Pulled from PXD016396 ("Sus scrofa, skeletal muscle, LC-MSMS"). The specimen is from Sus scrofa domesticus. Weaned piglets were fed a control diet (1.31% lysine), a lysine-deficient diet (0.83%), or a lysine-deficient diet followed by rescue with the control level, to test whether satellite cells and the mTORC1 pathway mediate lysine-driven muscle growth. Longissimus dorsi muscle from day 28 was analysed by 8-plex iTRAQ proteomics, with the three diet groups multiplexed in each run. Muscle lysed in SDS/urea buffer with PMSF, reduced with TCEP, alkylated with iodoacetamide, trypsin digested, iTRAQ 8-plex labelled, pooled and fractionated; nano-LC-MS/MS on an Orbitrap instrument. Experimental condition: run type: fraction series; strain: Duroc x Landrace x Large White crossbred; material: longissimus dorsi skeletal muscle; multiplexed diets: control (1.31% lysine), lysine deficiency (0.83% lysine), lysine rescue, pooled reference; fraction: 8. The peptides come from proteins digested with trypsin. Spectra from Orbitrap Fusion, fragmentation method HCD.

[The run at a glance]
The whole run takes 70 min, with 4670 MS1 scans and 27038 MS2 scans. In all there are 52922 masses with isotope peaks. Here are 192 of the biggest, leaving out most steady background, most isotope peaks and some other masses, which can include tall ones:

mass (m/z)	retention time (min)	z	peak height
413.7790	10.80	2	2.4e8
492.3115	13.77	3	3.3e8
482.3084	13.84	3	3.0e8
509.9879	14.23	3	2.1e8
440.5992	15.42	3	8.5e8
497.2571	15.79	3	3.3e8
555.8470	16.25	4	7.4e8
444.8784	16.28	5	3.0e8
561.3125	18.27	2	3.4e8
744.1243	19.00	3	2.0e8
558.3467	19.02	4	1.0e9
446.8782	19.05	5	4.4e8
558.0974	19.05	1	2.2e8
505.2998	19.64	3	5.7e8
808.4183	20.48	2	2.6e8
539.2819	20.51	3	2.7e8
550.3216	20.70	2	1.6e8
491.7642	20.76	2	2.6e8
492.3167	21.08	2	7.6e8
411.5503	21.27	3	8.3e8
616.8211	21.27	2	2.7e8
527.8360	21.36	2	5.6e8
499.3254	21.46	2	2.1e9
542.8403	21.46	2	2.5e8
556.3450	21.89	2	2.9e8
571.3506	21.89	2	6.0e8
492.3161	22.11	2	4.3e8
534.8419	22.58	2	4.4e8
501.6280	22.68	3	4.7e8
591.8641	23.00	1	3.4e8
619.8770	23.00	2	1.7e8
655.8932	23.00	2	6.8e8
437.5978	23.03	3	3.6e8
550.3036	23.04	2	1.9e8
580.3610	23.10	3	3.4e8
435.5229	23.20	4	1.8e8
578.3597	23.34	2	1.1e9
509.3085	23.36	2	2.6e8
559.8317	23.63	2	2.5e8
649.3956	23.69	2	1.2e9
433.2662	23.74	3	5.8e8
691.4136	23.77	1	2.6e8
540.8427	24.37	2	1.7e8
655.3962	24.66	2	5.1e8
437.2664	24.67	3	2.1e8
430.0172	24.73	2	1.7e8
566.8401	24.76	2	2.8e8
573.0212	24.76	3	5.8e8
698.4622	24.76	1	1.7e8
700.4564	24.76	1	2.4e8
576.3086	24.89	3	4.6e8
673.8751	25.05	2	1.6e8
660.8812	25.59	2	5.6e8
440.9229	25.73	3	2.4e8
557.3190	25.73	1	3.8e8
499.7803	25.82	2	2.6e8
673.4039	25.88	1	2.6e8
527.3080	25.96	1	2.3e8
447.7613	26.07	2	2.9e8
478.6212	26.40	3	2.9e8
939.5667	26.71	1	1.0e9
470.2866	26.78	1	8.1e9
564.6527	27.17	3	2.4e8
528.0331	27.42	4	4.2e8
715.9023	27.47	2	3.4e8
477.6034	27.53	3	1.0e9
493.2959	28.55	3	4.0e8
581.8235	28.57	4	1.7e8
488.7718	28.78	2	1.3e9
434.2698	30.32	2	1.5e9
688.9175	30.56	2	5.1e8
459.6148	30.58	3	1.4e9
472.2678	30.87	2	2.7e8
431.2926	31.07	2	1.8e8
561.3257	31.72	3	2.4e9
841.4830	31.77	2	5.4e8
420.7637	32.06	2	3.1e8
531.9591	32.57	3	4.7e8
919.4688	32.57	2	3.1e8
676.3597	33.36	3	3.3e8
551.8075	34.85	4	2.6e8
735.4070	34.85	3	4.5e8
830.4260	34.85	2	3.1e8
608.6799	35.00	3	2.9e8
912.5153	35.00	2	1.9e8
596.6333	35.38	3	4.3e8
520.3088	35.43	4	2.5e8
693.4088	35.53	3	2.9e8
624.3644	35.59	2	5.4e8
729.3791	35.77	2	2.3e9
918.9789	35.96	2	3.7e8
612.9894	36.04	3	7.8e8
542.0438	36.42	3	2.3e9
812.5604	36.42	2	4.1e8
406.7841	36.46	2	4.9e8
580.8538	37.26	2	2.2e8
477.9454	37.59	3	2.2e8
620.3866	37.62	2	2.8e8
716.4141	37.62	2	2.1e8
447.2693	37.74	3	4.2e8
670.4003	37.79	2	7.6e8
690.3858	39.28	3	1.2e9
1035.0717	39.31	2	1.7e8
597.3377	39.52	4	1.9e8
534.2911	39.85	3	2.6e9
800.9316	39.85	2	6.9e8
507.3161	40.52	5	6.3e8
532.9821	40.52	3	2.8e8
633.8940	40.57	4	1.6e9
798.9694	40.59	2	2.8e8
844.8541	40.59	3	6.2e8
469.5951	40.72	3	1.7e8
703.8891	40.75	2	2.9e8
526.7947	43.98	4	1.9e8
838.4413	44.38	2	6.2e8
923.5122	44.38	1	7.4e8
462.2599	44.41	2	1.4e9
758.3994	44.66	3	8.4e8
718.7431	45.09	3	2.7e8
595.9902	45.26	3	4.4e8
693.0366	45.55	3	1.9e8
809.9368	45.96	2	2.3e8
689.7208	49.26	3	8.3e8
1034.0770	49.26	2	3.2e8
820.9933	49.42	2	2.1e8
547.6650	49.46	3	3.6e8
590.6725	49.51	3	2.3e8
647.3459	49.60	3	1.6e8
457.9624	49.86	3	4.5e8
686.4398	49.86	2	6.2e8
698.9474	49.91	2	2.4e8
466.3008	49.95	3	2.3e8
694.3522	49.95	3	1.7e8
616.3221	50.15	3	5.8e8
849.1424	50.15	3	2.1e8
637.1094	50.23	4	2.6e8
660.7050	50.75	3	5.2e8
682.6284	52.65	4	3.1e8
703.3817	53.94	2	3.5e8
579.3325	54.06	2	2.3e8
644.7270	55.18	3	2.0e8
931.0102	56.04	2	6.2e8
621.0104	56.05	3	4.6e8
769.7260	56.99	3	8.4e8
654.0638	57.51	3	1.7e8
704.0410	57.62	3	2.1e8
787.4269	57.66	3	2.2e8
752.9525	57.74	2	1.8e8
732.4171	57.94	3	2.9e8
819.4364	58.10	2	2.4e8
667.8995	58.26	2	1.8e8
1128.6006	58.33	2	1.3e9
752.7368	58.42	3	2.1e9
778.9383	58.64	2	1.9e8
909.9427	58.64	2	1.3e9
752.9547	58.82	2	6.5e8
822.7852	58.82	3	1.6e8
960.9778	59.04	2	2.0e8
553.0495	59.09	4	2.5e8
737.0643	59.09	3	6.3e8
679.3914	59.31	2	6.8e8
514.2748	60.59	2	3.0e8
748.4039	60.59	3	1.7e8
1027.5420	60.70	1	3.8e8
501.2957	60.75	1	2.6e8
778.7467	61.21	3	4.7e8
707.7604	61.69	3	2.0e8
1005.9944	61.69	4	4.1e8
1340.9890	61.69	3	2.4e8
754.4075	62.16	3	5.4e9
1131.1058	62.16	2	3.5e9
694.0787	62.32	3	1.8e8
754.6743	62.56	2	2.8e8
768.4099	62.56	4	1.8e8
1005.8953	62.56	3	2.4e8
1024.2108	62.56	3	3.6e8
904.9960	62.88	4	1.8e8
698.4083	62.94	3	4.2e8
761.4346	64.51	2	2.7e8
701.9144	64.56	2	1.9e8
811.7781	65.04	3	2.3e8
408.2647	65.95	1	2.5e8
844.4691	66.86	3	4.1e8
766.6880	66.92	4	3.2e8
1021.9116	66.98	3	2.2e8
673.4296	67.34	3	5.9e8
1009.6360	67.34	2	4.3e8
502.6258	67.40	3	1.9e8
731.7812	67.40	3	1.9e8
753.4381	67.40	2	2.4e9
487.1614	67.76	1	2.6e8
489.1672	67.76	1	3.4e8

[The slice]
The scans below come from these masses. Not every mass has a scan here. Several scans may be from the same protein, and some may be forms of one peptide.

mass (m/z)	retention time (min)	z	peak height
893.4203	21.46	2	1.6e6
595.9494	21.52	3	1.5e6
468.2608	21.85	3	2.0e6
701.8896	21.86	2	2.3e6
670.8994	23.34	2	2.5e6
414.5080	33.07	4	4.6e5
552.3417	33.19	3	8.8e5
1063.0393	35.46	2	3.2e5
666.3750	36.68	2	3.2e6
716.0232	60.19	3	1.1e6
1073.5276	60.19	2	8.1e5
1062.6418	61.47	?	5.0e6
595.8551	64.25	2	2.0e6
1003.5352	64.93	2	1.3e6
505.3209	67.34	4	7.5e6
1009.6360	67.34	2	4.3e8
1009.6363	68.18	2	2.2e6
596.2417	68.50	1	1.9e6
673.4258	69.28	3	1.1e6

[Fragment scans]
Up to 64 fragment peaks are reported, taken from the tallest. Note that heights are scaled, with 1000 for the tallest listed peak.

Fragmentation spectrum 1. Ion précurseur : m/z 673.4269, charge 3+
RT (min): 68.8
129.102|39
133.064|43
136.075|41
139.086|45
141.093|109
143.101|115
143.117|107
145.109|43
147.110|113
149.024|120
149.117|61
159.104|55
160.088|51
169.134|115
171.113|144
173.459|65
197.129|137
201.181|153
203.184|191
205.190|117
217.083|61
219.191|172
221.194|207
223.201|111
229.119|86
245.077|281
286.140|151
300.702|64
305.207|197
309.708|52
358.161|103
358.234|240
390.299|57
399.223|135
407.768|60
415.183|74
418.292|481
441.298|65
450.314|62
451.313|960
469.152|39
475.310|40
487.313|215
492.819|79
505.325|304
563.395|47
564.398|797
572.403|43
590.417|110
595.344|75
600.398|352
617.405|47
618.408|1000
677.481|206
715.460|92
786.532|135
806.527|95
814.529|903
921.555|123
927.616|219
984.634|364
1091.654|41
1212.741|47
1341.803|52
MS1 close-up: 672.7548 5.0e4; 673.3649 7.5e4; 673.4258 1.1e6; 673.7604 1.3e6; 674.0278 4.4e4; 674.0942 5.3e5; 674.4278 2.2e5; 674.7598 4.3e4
Assignments: y1 +K[+304.2054] at 451.313 | y2 +L at 564.398 | y3 +I at 677.481 | y4 +E at 806.527 | y5 +D at 921.555 | y7 +GL at 1091.654 | b1 +[+304.2054]-I at 418.292 | b2 +S at 505.325 | b3 +L at 618.408 | b4 +P at 715.460 | b5 +V at 814.529 | b6 +I at 927.616 | b7 +G at 984.634 | b9 +LD at 1212.741 | b2-H2O at 487.313 | b3-H2O at 600.398 | a1 at 390.299 | a3 at 590.417 | a5 at 786.532 | int IG-CO at 143.117 | int PV-CO at 169.134 | int IG at 171.113 | int PV at 197.129 | int LD at 229.119 | int DE at 245.077 | int GLD at 286.140 | int LDE at 358.161 | int IGLD at 399.223 | int PVIGLD at 595.344
Top candidate: [+304.2054]-ISLPVIGLDEILK[+304.2054], 99%

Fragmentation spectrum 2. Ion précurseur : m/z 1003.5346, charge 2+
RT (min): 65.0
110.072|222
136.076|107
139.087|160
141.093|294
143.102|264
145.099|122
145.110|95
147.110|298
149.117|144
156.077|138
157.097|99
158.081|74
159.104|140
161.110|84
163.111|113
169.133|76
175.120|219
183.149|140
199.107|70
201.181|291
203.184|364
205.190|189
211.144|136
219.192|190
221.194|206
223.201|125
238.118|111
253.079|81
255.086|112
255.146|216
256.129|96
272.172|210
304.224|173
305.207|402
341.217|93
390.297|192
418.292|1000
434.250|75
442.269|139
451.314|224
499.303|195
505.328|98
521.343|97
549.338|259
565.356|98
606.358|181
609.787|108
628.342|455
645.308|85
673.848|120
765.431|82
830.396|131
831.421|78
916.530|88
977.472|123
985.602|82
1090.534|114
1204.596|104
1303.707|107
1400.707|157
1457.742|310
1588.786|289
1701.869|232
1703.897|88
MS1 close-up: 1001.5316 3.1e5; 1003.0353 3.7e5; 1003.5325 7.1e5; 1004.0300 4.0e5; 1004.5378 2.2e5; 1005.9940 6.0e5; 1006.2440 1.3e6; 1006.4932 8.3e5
Assignments: y1 +R at 175.120 | y2 +P at 272.172 | y4 +NI at 499.303 | y5 +E at 628.342 | y7 +SD at 830.396 | y8 +F at 977.472 | y9 +L at 1090.534 | y10 +N at 1204.596 | y12 +PV at 1400.707 | y13 +G at 1457.742 | y14 +M at 1588.786 | b1 +[+304.2054]-L at 418.292 | b2 +M at 549.338 | b3 +G at 606.358 | b6 +PVN at 916.530 | y2-NH3 at 255.146 | a1 at 390.297 | a2 at 521.343
Top candidate: [+304.2054]-LMGPVNLFSDENIPR, 99%

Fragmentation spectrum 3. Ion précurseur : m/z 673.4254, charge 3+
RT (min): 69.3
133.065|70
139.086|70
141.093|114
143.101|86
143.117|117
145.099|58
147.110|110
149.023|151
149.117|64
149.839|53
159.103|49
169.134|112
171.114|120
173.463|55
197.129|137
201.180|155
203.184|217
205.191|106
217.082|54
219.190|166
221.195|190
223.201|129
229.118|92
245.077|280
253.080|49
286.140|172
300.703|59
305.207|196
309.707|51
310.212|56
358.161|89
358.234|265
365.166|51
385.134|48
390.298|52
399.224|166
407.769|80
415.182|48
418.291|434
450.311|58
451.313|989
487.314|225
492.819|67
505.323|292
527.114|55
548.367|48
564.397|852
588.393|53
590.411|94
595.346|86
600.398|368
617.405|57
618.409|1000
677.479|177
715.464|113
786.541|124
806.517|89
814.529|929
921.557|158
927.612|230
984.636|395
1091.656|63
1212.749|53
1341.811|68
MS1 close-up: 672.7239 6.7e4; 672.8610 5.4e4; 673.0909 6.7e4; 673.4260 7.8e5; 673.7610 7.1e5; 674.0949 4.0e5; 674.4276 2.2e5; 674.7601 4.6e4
The same precursor as scan 1 and at about the same time. The peaks in common include scan 1's b7, b9, y1, y2, y3, y4, y5 and y7.
Assignments: y1 +K[+304.2054] at 451.313 | y2 +L at 564.397 | y3 +I at 677.479 | y4 +E at 806.517 | y5 +D at 921.557 | y7 +GL at 1091.656 | b1 +[+304.2054]-I at 418.291 | b2 +S at 505.323 | b3 +L at 618.409 | b4 +P at 715.464 | b5 +V at 814.529 | b6 +I at 927.612 | b7 +G at 984.636 | b9 +LD at 1212.749 | b10 +E at 1341.811 | b2-H2O at 487.314 | b3-H2O at 600.398 | a1 at 390.298 | a3 at 590.411 | int IG-CO at 143.117 | int PV-CO at 169.134 | int IG at 171.114 | int PV at 197.129 | int DE-CO at 217.082 | int LD at 229.118 | int DE at 245.077 | int GLD at 286.140 | int LPV at 310.212 | int LDE at 358.161 | int IGLD at 399.224 | int GLDE at 415.182
Top candidate: [+304.2054]-ISLPVIGLDEILK[+304.2054], 99%

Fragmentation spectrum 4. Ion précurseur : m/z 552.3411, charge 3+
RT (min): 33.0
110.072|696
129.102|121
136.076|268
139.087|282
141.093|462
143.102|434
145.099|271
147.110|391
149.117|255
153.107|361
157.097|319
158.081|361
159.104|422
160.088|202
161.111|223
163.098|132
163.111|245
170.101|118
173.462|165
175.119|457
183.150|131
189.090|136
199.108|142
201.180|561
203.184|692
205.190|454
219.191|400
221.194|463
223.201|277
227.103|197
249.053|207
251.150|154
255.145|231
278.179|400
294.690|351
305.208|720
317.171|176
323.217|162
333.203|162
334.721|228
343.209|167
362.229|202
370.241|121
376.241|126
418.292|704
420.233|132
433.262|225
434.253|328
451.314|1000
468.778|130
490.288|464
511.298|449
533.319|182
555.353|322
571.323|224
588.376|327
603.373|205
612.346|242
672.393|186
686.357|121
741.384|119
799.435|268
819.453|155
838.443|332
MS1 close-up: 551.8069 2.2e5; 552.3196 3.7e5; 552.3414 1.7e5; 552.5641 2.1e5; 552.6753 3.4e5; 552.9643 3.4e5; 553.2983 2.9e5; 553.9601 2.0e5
Assignments: y1 +K[+304.2054] at 451.314 | y2 +H at 588.376 | y2++ at 294.690 | b1 +[+304.2054]-I at 418.292 | b2 +H at 555.353 | b2++ at 278.179 | b3++ +L at 334.721 | b4++ +A at 370.241 | b6-H2O++ at 468.778 | H immonium at 110.072 | tag ion at 305.208
Top candidate: [+304.2054]-IHLAQSLHK[+304.2054], 98%

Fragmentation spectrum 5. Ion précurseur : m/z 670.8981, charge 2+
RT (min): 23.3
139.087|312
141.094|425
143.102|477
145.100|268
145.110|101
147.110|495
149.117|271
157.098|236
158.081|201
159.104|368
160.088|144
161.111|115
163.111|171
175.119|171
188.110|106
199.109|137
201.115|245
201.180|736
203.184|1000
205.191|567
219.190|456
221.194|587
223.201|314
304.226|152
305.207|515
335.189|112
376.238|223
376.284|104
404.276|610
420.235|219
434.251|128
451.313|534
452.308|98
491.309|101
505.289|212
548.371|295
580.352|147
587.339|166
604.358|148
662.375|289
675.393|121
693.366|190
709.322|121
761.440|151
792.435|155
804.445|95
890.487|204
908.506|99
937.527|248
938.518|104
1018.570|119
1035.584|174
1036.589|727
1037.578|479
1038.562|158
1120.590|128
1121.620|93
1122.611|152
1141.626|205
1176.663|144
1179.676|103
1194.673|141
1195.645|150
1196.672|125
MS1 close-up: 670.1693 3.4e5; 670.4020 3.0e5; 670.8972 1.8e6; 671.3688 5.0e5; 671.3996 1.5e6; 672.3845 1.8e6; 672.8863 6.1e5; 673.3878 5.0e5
Assignments: y1 +K[+304.2054] at 451.313 | y2 +E at 580.352 | y6 at 937.527 | b1 +[+304.2054]-V at 404.276 | b2 +S at 491.309 | b4 +GN at 662.375 | b5 +V at 761.440 | b6 +E at 890.487 | a1 at 376.284
Top candidate: [+304.2054]-VSGNVEK[+304.2054], 90%

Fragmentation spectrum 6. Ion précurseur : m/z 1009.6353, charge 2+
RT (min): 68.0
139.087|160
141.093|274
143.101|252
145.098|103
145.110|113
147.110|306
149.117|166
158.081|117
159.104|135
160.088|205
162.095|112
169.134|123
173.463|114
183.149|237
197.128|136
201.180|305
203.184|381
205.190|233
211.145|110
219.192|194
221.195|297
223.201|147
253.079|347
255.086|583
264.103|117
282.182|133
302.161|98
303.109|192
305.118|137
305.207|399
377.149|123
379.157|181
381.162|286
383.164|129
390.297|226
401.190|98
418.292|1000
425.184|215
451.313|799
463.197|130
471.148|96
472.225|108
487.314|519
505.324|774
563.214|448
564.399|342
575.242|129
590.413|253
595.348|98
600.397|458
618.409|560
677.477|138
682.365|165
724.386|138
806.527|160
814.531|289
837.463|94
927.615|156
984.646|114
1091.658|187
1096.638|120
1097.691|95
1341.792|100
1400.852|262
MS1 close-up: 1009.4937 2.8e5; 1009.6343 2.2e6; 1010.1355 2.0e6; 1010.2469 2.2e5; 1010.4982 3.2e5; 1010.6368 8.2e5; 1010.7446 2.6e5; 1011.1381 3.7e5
The same neutral mass as scan 3, in a different charge state. The peaks in common include that scan's b6, b7, b10, y1, y2, y3, y4 and y7.
Assignments: y1 +K[+304.2054] at 451.313 | y2 +L at 564.399 | y3 +I at 677.477 | y4 +E at 806.527 | y7 +GLD at 1091.658 | y10 +PVI at 1400.852 | b1 +[+304.2054]-I at 418.292 | b2 +S at 505.324 | b3 +L at 618.409 | b5 +PV at 814.531 | b6 +I at 927.615 | b7 +G at 984.646 | b10 +LDE at 1341.792 | b2-H2O at 487.314 | b3-H2O at 600.397 | a1 at 390.297 | a3 at 590.413 | int PV-CO at 169.134 | int LP-CO at 183.149 | int PV at 197.128 | int LP at 211.145
Top candidate: [+304.2054]-ISLPVIGLDEILK[+304.2054], 99%

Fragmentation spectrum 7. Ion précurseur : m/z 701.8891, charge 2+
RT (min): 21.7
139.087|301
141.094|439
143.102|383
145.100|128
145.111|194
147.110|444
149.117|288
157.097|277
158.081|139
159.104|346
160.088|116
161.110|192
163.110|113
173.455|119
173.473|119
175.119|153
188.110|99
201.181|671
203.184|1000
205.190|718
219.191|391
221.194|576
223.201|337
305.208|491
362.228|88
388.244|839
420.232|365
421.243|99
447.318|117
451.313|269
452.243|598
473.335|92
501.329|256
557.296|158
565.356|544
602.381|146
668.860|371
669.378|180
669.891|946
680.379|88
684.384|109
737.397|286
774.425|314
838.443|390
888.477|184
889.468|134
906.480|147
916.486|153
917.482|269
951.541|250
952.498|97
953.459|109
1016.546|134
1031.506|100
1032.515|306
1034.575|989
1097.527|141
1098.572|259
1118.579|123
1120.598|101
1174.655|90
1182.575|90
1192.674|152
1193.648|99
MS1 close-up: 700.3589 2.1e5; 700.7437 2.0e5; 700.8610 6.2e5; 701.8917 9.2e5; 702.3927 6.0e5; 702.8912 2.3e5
Assignments: y1 +K[+304.2054] at 451.313 | y2 +N at 565.356 | y3 +D at 680.379 | y4 +G at 737.397 | y5 +T at 838.443 | y6 +I at 951.541 | b1 +[+304.2054]-M[+15.9949] at 452.243 | b2-CH4SO at 501.329 | b5-CH4SO at 774.425 | prec-CH4SO++ at 669.891 | tag ion at 305.208
Top candidate: [+304.2054]-M[+15.9949]ITGDNK[+304.2054], 85% / something else, 15%

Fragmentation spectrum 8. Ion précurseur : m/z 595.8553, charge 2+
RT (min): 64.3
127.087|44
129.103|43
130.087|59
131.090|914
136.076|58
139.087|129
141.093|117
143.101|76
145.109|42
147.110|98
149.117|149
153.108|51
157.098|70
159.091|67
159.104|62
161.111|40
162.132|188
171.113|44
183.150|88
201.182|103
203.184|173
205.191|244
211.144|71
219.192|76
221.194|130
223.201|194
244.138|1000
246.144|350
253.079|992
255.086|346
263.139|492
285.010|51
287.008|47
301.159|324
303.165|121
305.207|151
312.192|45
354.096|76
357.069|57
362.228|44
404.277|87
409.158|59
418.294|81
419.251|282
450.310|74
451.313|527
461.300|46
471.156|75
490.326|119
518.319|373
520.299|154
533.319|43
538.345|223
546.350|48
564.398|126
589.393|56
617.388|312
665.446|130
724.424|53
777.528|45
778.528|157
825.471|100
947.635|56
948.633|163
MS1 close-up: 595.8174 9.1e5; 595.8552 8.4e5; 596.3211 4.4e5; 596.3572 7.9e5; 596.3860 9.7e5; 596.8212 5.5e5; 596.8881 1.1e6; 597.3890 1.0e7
Assignments: y2 +PF at 263.139 | b1 +[+304.2054]-N at 419.251 | b2 +V at 518.319 | b3 +V at 617.388 | a2 at 490.326 | a3 at 589.393
Top candidate: [+304.2054]-NVVPLTPF, 85% / something else, 15%

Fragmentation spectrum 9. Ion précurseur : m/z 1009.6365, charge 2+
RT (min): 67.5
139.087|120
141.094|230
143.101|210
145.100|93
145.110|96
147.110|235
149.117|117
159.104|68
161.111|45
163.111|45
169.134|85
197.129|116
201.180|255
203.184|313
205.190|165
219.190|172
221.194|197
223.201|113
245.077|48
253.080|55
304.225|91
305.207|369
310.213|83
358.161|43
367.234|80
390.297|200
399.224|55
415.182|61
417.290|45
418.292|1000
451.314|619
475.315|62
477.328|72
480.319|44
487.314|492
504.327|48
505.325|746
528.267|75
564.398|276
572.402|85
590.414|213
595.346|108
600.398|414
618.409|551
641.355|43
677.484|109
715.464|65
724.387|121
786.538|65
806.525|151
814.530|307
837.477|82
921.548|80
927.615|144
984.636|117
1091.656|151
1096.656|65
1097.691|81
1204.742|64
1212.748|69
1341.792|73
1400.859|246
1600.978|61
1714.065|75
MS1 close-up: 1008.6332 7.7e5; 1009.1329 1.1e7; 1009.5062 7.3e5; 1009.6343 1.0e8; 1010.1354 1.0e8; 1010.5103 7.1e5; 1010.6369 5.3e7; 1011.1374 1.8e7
Same neutral mass as scan 1, at another charge. Recurring here: that scan's b7, b9, y1, y2, y3, y4, y5 and y7.
Assignments: y1 +K[+304.2054] at 451.314 | y2 +L at 564.398 | y3 +I at 677.484 | y4 +E at 806.525 | y5 +D at 921.548 | y7 +GL at 1091.656 | y8 +I at 1204.742 | y10 +PV at 1400.859 | y12 +SL at 1600.978 | b1 +[+304.2054]-I at 418.292 | b2 +S at 505.325 | b3 +L at 618.409 | b4 +P at 715.464 | b5 +V at 814.530 | b6 +I at 927.615 | b7 +G at 984.636 | b9 +LD at 1212.748 | b10 +E at 1341.792 | b2-H2O at 487.314 | b3-H2O at 600.398 | a1 at 390.297 | a2 at 477.328 | a3 at 590.414 | a5 at 786.538 | int PV-CO at 169.134 | int PV at 197.129 | int DE at 245.077 | int LPV at 310.213 | int LDE at 358.161 | int PVIG at 367.234 | int IGLD at 399.224 | int GLDE at 415.182 | int PVIGL at 480.319 | int PVIGLD at 595.346
Top candidate: [+304.2054]-ISLPVIGLDEILK[+304.2054], 99%

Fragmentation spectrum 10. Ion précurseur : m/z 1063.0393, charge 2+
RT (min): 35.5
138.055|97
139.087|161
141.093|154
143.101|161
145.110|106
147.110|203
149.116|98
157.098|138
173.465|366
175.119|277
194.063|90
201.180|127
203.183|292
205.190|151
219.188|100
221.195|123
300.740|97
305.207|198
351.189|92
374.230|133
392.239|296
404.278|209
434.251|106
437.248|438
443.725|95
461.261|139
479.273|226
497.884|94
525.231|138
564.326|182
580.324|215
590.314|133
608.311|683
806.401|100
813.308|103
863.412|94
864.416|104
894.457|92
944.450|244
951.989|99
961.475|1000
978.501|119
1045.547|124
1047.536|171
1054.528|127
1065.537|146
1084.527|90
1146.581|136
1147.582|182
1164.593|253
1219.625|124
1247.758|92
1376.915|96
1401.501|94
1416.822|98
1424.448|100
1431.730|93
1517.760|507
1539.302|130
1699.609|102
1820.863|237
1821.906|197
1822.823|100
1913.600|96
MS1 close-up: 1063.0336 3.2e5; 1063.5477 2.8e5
Assignments: y1 +R at 175.119 | y3 +VY at 437.248 | y7 at 864.416 | y8 +P at 961.475 | y10 +SV at 1147.582 | y14 at 1517.760 | b1 +[+304.2054]-S at 392.239 | b2 +S at 479.273 | b3 +E at 608.311 | b7 at 978.501 | b8 +S at 1065.537 | b9 +V at 1164.593 | y8-NH3 at 944.450 | b2-H2O at 461.261 | b3-H2O at 590.314 | b8-H2O at 1047.536 | b9-H2O at 1146.581 | a3 at 580.324 | prec-NH3++ at 1054.528 | int PPQSD at 525.231
Top candidate: [+304.2054]-SSEPTTASVPPQSDVYR, 95%

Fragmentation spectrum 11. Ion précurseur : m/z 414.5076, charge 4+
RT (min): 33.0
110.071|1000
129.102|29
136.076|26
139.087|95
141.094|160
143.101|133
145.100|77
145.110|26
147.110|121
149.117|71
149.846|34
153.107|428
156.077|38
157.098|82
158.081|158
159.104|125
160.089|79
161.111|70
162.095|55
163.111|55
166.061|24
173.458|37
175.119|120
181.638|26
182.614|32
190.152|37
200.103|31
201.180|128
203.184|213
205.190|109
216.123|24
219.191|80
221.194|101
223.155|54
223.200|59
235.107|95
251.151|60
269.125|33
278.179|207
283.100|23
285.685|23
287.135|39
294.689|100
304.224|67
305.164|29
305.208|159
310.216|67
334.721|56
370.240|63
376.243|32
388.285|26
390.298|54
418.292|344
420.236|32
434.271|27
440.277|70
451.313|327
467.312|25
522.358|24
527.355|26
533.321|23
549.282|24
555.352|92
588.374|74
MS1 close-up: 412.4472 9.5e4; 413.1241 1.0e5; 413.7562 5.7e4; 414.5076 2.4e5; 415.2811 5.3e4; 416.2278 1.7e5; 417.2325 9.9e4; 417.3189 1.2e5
Same neutral mass as scan 4, at another charge and at about the same time. Recurring here: that scan's b1, b2, b2++, b3++, b4++, y1, y2 and y2++.
Assignments: y1 +K[+304.2054] at 451.313 | y2 +H at 588.374 | y2++ at 294.689 | b1 +[+304.2054]-I at 418.292 | b2 +H at 555.352 | b2++ at 278.179 | b3++ +L at 334.721 | b4++ +A at 370.240 | b5++ +Q at 434.271 | a1 at 390.298 | a2 at 527.355 | int AQS-H2O at 269.125 | int AQS at 287.135 | H immonium at 110.071 | tag ion at 305.208
Top candidate: [+304.2054]-IHLAQSLHK[+304.2054], 99%

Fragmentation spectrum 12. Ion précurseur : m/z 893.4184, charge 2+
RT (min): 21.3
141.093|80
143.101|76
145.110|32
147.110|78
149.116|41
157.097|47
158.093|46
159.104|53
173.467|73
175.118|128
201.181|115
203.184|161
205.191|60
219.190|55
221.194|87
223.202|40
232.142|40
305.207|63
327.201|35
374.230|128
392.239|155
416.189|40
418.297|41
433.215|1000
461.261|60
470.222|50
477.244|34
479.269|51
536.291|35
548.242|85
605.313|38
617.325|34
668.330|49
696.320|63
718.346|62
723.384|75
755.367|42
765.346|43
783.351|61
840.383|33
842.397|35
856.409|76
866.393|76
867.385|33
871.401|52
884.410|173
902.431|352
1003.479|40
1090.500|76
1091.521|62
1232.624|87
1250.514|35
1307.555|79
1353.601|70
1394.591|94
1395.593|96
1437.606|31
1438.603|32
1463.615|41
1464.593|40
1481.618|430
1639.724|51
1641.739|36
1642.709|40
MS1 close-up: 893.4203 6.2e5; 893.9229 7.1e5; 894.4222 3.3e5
Assignments: y1 +R at 175.118 | y2 +G at 232.142 | y5 +GGS at 433.215 | y6 +D at 548.242 | y8 +GI at 718.346 | y10 +PS at 902.431 | y11 +T at 1003.479 | y12 +S at 1090.500 | y14 +GC[+57.0215] at 1307.555 | y15 +S at 1394.591 | b1 +[+304.2054]-S at 392.239 | b2 +S at 479.269 | b3 +G at 536.291 | b4 +C[+57.0215] at 696.320 | b5 +S at 783.351 | b6 +T at 884.410 | b11 at 1353.601 | y1-NH3 at 158.093 | y5-NH3 at 416.189 | b2-H2O at 461.261 | b5-H2O at 765.346 | b6-H2O at 866.393 | a4 at 668.330 | a5 at 755.367 | a6 at 856.409 | int PSGID at 470.222 | y15 13C at 1395.593
Top candidate: [+304.2054]-SSGC[+57.0215]STPSGIDGGSGR, 99%

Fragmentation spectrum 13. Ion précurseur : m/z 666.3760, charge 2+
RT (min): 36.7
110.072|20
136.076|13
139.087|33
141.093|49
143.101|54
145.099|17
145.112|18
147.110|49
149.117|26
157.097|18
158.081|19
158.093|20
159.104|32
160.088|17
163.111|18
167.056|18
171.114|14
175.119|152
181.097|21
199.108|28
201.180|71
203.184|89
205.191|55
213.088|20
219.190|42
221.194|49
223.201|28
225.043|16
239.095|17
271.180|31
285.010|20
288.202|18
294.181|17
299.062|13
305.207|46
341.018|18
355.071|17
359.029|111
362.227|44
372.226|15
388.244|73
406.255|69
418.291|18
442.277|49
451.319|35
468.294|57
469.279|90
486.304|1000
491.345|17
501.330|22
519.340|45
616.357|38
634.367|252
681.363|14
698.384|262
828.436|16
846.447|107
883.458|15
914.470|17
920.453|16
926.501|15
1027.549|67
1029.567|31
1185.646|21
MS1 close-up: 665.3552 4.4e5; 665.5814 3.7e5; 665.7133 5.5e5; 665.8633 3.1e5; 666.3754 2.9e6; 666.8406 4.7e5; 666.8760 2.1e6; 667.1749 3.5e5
Assignments: y1 +R at 175.119 | y2 +I at 288.202 | y4 +PT at 486.304 | y6 +PD at 698.384 | y8 +LD at 926.501 | b1 +[+304.2054]-T at 406.255 | b2 +L at 519.340 | b3 +D at 634.367 | b5 +PD at 846.447 | y1-NH3 at 158.093 | y2-NH3 at 271.180 | y3-NH3 at 372.226 | y4-H2O at 468.294 | y4-NH3 at 469.279 | y6-NH3 at 681.363 | b2-H2O at 501.330 | b3-H2O at 616.357 | b5-H2O at 828.436 | a2 at 491.345 | int PT-CO at 171.114 | int PT-H2O at 181.097 | int PT at 199.108 | int DP at 213.088
Top candidate: [+304.2054]-TLDPDPTIR, 98%

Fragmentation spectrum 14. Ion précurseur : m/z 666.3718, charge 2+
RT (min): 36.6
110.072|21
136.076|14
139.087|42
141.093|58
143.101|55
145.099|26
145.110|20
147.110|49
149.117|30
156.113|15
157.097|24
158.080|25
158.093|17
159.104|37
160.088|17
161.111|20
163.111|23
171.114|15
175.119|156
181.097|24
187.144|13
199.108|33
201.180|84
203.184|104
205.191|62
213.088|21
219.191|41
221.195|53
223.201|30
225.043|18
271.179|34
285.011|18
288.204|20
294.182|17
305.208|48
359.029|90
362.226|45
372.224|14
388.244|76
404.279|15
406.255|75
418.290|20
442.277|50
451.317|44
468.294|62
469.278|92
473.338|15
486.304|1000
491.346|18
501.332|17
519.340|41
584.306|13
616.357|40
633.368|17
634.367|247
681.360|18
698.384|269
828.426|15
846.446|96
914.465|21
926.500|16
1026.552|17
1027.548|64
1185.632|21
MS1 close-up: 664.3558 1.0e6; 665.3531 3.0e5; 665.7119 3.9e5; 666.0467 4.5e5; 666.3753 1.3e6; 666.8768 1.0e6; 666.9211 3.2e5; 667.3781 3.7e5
The same precursor as scan 13 and at about the same time. The peaks in common include scan 13's b2, b3, b5, y1, y2, y4, y6 and y8.
Assignments: y1 +R at 175.119 | y2 +I at 288.204 | y4 +PT at 486.304 | y6 +PD at 698.384 | y8 +LD at 926.500 | b1 +[+304.2054]-T at 406.255 | b2 +L at 519.340 | b3 +D at 634.367 | b5 +PD at 846.446 | y1-NH3 at 158.093 | y2-NH3 at 271.179 | y3-NH3 at 372.224 | y4-H2O at 468.294 | y4-NH3 at 469.278 | y5-NH3 at 584.306 | y6-NH3 at 681.360 | b2-H2O at 501.332 | b3-H2O at 616.357 | b5-H2O at 828.426 | b7-H2O at 1026.552 | a2 at 491.346 | int PT-CO at 171.114 | int PT-H2O at 181.097 | int PT at 199.108 | int DP at 213.088
Top candidate: [+304.2054]-TLDPDPTIR, 98%

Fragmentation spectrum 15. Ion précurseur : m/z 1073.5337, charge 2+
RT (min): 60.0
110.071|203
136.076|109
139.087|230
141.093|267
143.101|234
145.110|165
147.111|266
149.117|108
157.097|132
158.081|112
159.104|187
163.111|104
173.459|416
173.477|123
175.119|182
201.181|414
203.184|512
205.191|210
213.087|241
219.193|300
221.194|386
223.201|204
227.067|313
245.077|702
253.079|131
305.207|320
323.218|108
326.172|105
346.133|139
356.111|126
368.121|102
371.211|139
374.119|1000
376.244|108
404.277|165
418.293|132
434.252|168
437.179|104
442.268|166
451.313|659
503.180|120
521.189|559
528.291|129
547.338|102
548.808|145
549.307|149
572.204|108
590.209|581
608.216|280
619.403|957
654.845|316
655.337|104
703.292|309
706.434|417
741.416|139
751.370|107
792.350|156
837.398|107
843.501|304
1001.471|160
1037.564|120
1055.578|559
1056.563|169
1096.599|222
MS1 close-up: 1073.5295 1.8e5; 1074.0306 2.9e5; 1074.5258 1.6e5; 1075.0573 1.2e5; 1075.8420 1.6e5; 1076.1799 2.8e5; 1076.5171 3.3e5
Assignments: y1 +K[+304.2054] at 451.313 | y3 +PA at 619.403 | y4 +S at 706.434 | y5 +H at 843.501 | y7 +PD at 1055.578 | b2 +[+42.0106]-SD at 245.077 | b3 +E at 374.119 | b4 +F at 521.189 | b5 +S at 608.216 | b7 +LA at 792.350 | y7-H2O at 1037.564 | b2-H2O at 227.067 | b3-H2O at 356.111 | b4-H2O at 503.180 | b5-H2O at 590.209 | b6-H2O at 703.292 | int PD at 213.087 | int LPD at 326.172 | int PDHS at 437.179 | H immonium at 110.071
Top candidate: [+42.0106]-SDEFSLADALPDHSPAK[+304.2054], 99%

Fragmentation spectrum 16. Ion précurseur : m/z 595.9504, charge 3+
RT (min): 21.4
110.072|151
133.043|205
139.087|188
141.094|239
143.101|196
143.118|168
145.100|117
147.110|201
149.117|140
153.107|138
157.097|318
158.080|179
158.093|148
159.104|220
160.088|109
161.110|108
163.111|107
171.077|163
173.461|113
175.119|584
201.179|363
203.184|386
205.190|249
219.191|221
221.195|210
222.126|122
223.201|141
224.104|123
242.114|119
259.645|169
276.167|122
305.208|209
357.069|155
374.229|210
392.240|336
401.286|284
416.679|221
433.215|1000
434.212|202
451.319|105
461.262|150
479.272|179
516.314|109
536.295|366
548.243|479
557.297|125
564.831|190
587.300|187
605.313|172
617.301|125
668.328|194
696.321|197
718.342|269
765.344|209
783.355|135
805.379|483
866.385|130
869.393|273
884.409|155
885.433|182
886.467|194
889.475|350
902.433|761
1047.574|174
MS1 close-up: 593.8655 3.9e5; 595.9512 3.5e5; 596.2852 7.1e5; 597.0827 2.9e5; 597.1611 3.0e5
Same neutral mass as scan 12, at another charge and at about the same time. Recurring here: scan 12's b4, b5, b6, y1, y5, y6, y8 and y10.
Assignments: y1 +R at 175.119 | y3++ +SG at 160.088 | y5 +GG at 433.215 | y6 +D at 548.243 | y8 +GI at 718.342 | y9 +S at 805.379 | y10 +P at 902.433 | b1 +[+304.2054]-S at 392.240 | b2 +S at 479.272 | b3 +G at 536.295 | b4 +C[+57.0215] at 696.321 | b5 +S at 783.355 | b6 +T at 884.409 | y1-NH3 at 158.093 | b2-H2O at 461.262 | b5-H2O at 765.344 | b6-H2O at 866.385 | a4 at 668.328 | int PSG-H2O at 224.104 | int PSG at 242.114 | C(cam) immonium at 133.043 | tag ion at 305.208
Top candidate: [+304.2054]-SSGC[+57.0215]STPSGIDGGSGR, 99%

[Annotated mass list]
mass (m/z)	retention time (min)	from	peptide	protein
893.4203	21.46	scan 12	[+304.2054]-SSGC[+57.0215]STPSGIDGGSGR	PDLIM3
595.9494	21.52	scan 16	[+304.2054]-SSGC[+57.0215]STPSGIDGGSGR	PDLIM3
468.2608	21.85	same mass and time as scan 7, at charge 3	[+304.2054]-M[+15.9949]ITGDNK[+304.2054]	ATP2A1 (or a close relative)
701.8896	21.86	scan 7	[+304.2054]-M[+15.9949]ITGDNK[+304.2054]	ATP2A1 (or a close relative)
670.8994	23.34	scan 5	[+304.2054]-VSGNVEK[+304.2054]	CSE1L
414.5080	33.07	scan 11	[+304.2054]-IHLAQSLHK[+304.2054]	CSE1L
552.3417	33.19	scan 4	[+304.2054]-IHLAQSLHK[+304.2054]	CSE1L
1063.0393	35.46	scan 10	[+304.2054]-SSEPTTASVPPQSDVYR	a variant or close relative of PDLIM3
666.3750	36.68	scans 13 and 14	[+304.2054]-TLDPDPTIR	CSE1L
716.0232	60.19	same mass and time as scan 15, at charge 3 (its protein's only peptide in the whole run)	[+42.0106]-SDEFSLADALPDHSPAK[+304.2054]	MAPK1IP1L (rests on one peptide)
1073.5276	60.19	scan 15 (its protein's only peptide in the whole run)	[+42.0106]-SDEFSLADALPDHSPAK[+304.2054]	MAPK1IP1L (rests on one peptide)
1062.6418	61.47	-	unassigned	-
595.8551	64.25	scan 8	[+304.2054]-NVVPLTPF	Myb-binding protein 1A (A0A8D0RJE3)
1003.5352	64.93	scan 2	[+304.2054]-LMGPVNLFSDENIPR	Myb-binding protein 1A (A0A8D0RJE3)
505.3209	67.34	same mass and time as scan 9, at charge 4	[+304.2054]-ISLPVIGLDEILK[+304.2054]	ATP2A1
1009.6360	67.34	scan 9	[+304.2054]-ISLPVIGLDEILK[+304.2054]	ATP2A1
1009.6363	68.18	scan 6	[+304.2054]-ISLPVIGLDEILK[+304.2054]	ATP2A1
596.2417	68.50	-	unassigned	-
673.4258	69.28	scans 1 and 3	[+304.2054]-ISLPVIGLDEILK[+304.2054]	ATP2A1

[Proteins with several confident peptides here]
- Scans 1, 3, 6, 7 and 9: 2 peptides of Calcium-transporting ATPase (ATP2A1, A0A8D1AY45). These scans cover residues 622-628 and 972-984 of its 1078 residues. 1 of the peptides could also come from a close relative.
- Scans 2 and 8: 2 peptides of Myb-binding protein 1A (A0A8D0RJE3). These scans cover residues 236-250 and 562-569 of its 1707 residues.
- Scans 4, 5, 11, 13 and 14: 3 peptides of Exportin-2 (CSE1L, A0A0B8RZM8). These scans cover residues 18-26, 833-839 and 926-934 of its 971 residues.
- Scans 10, 12 and 16: 2 peptides of PDZ and LIM domain protein 3 (PDLIM3, Q6QGC0) or of its close relatives.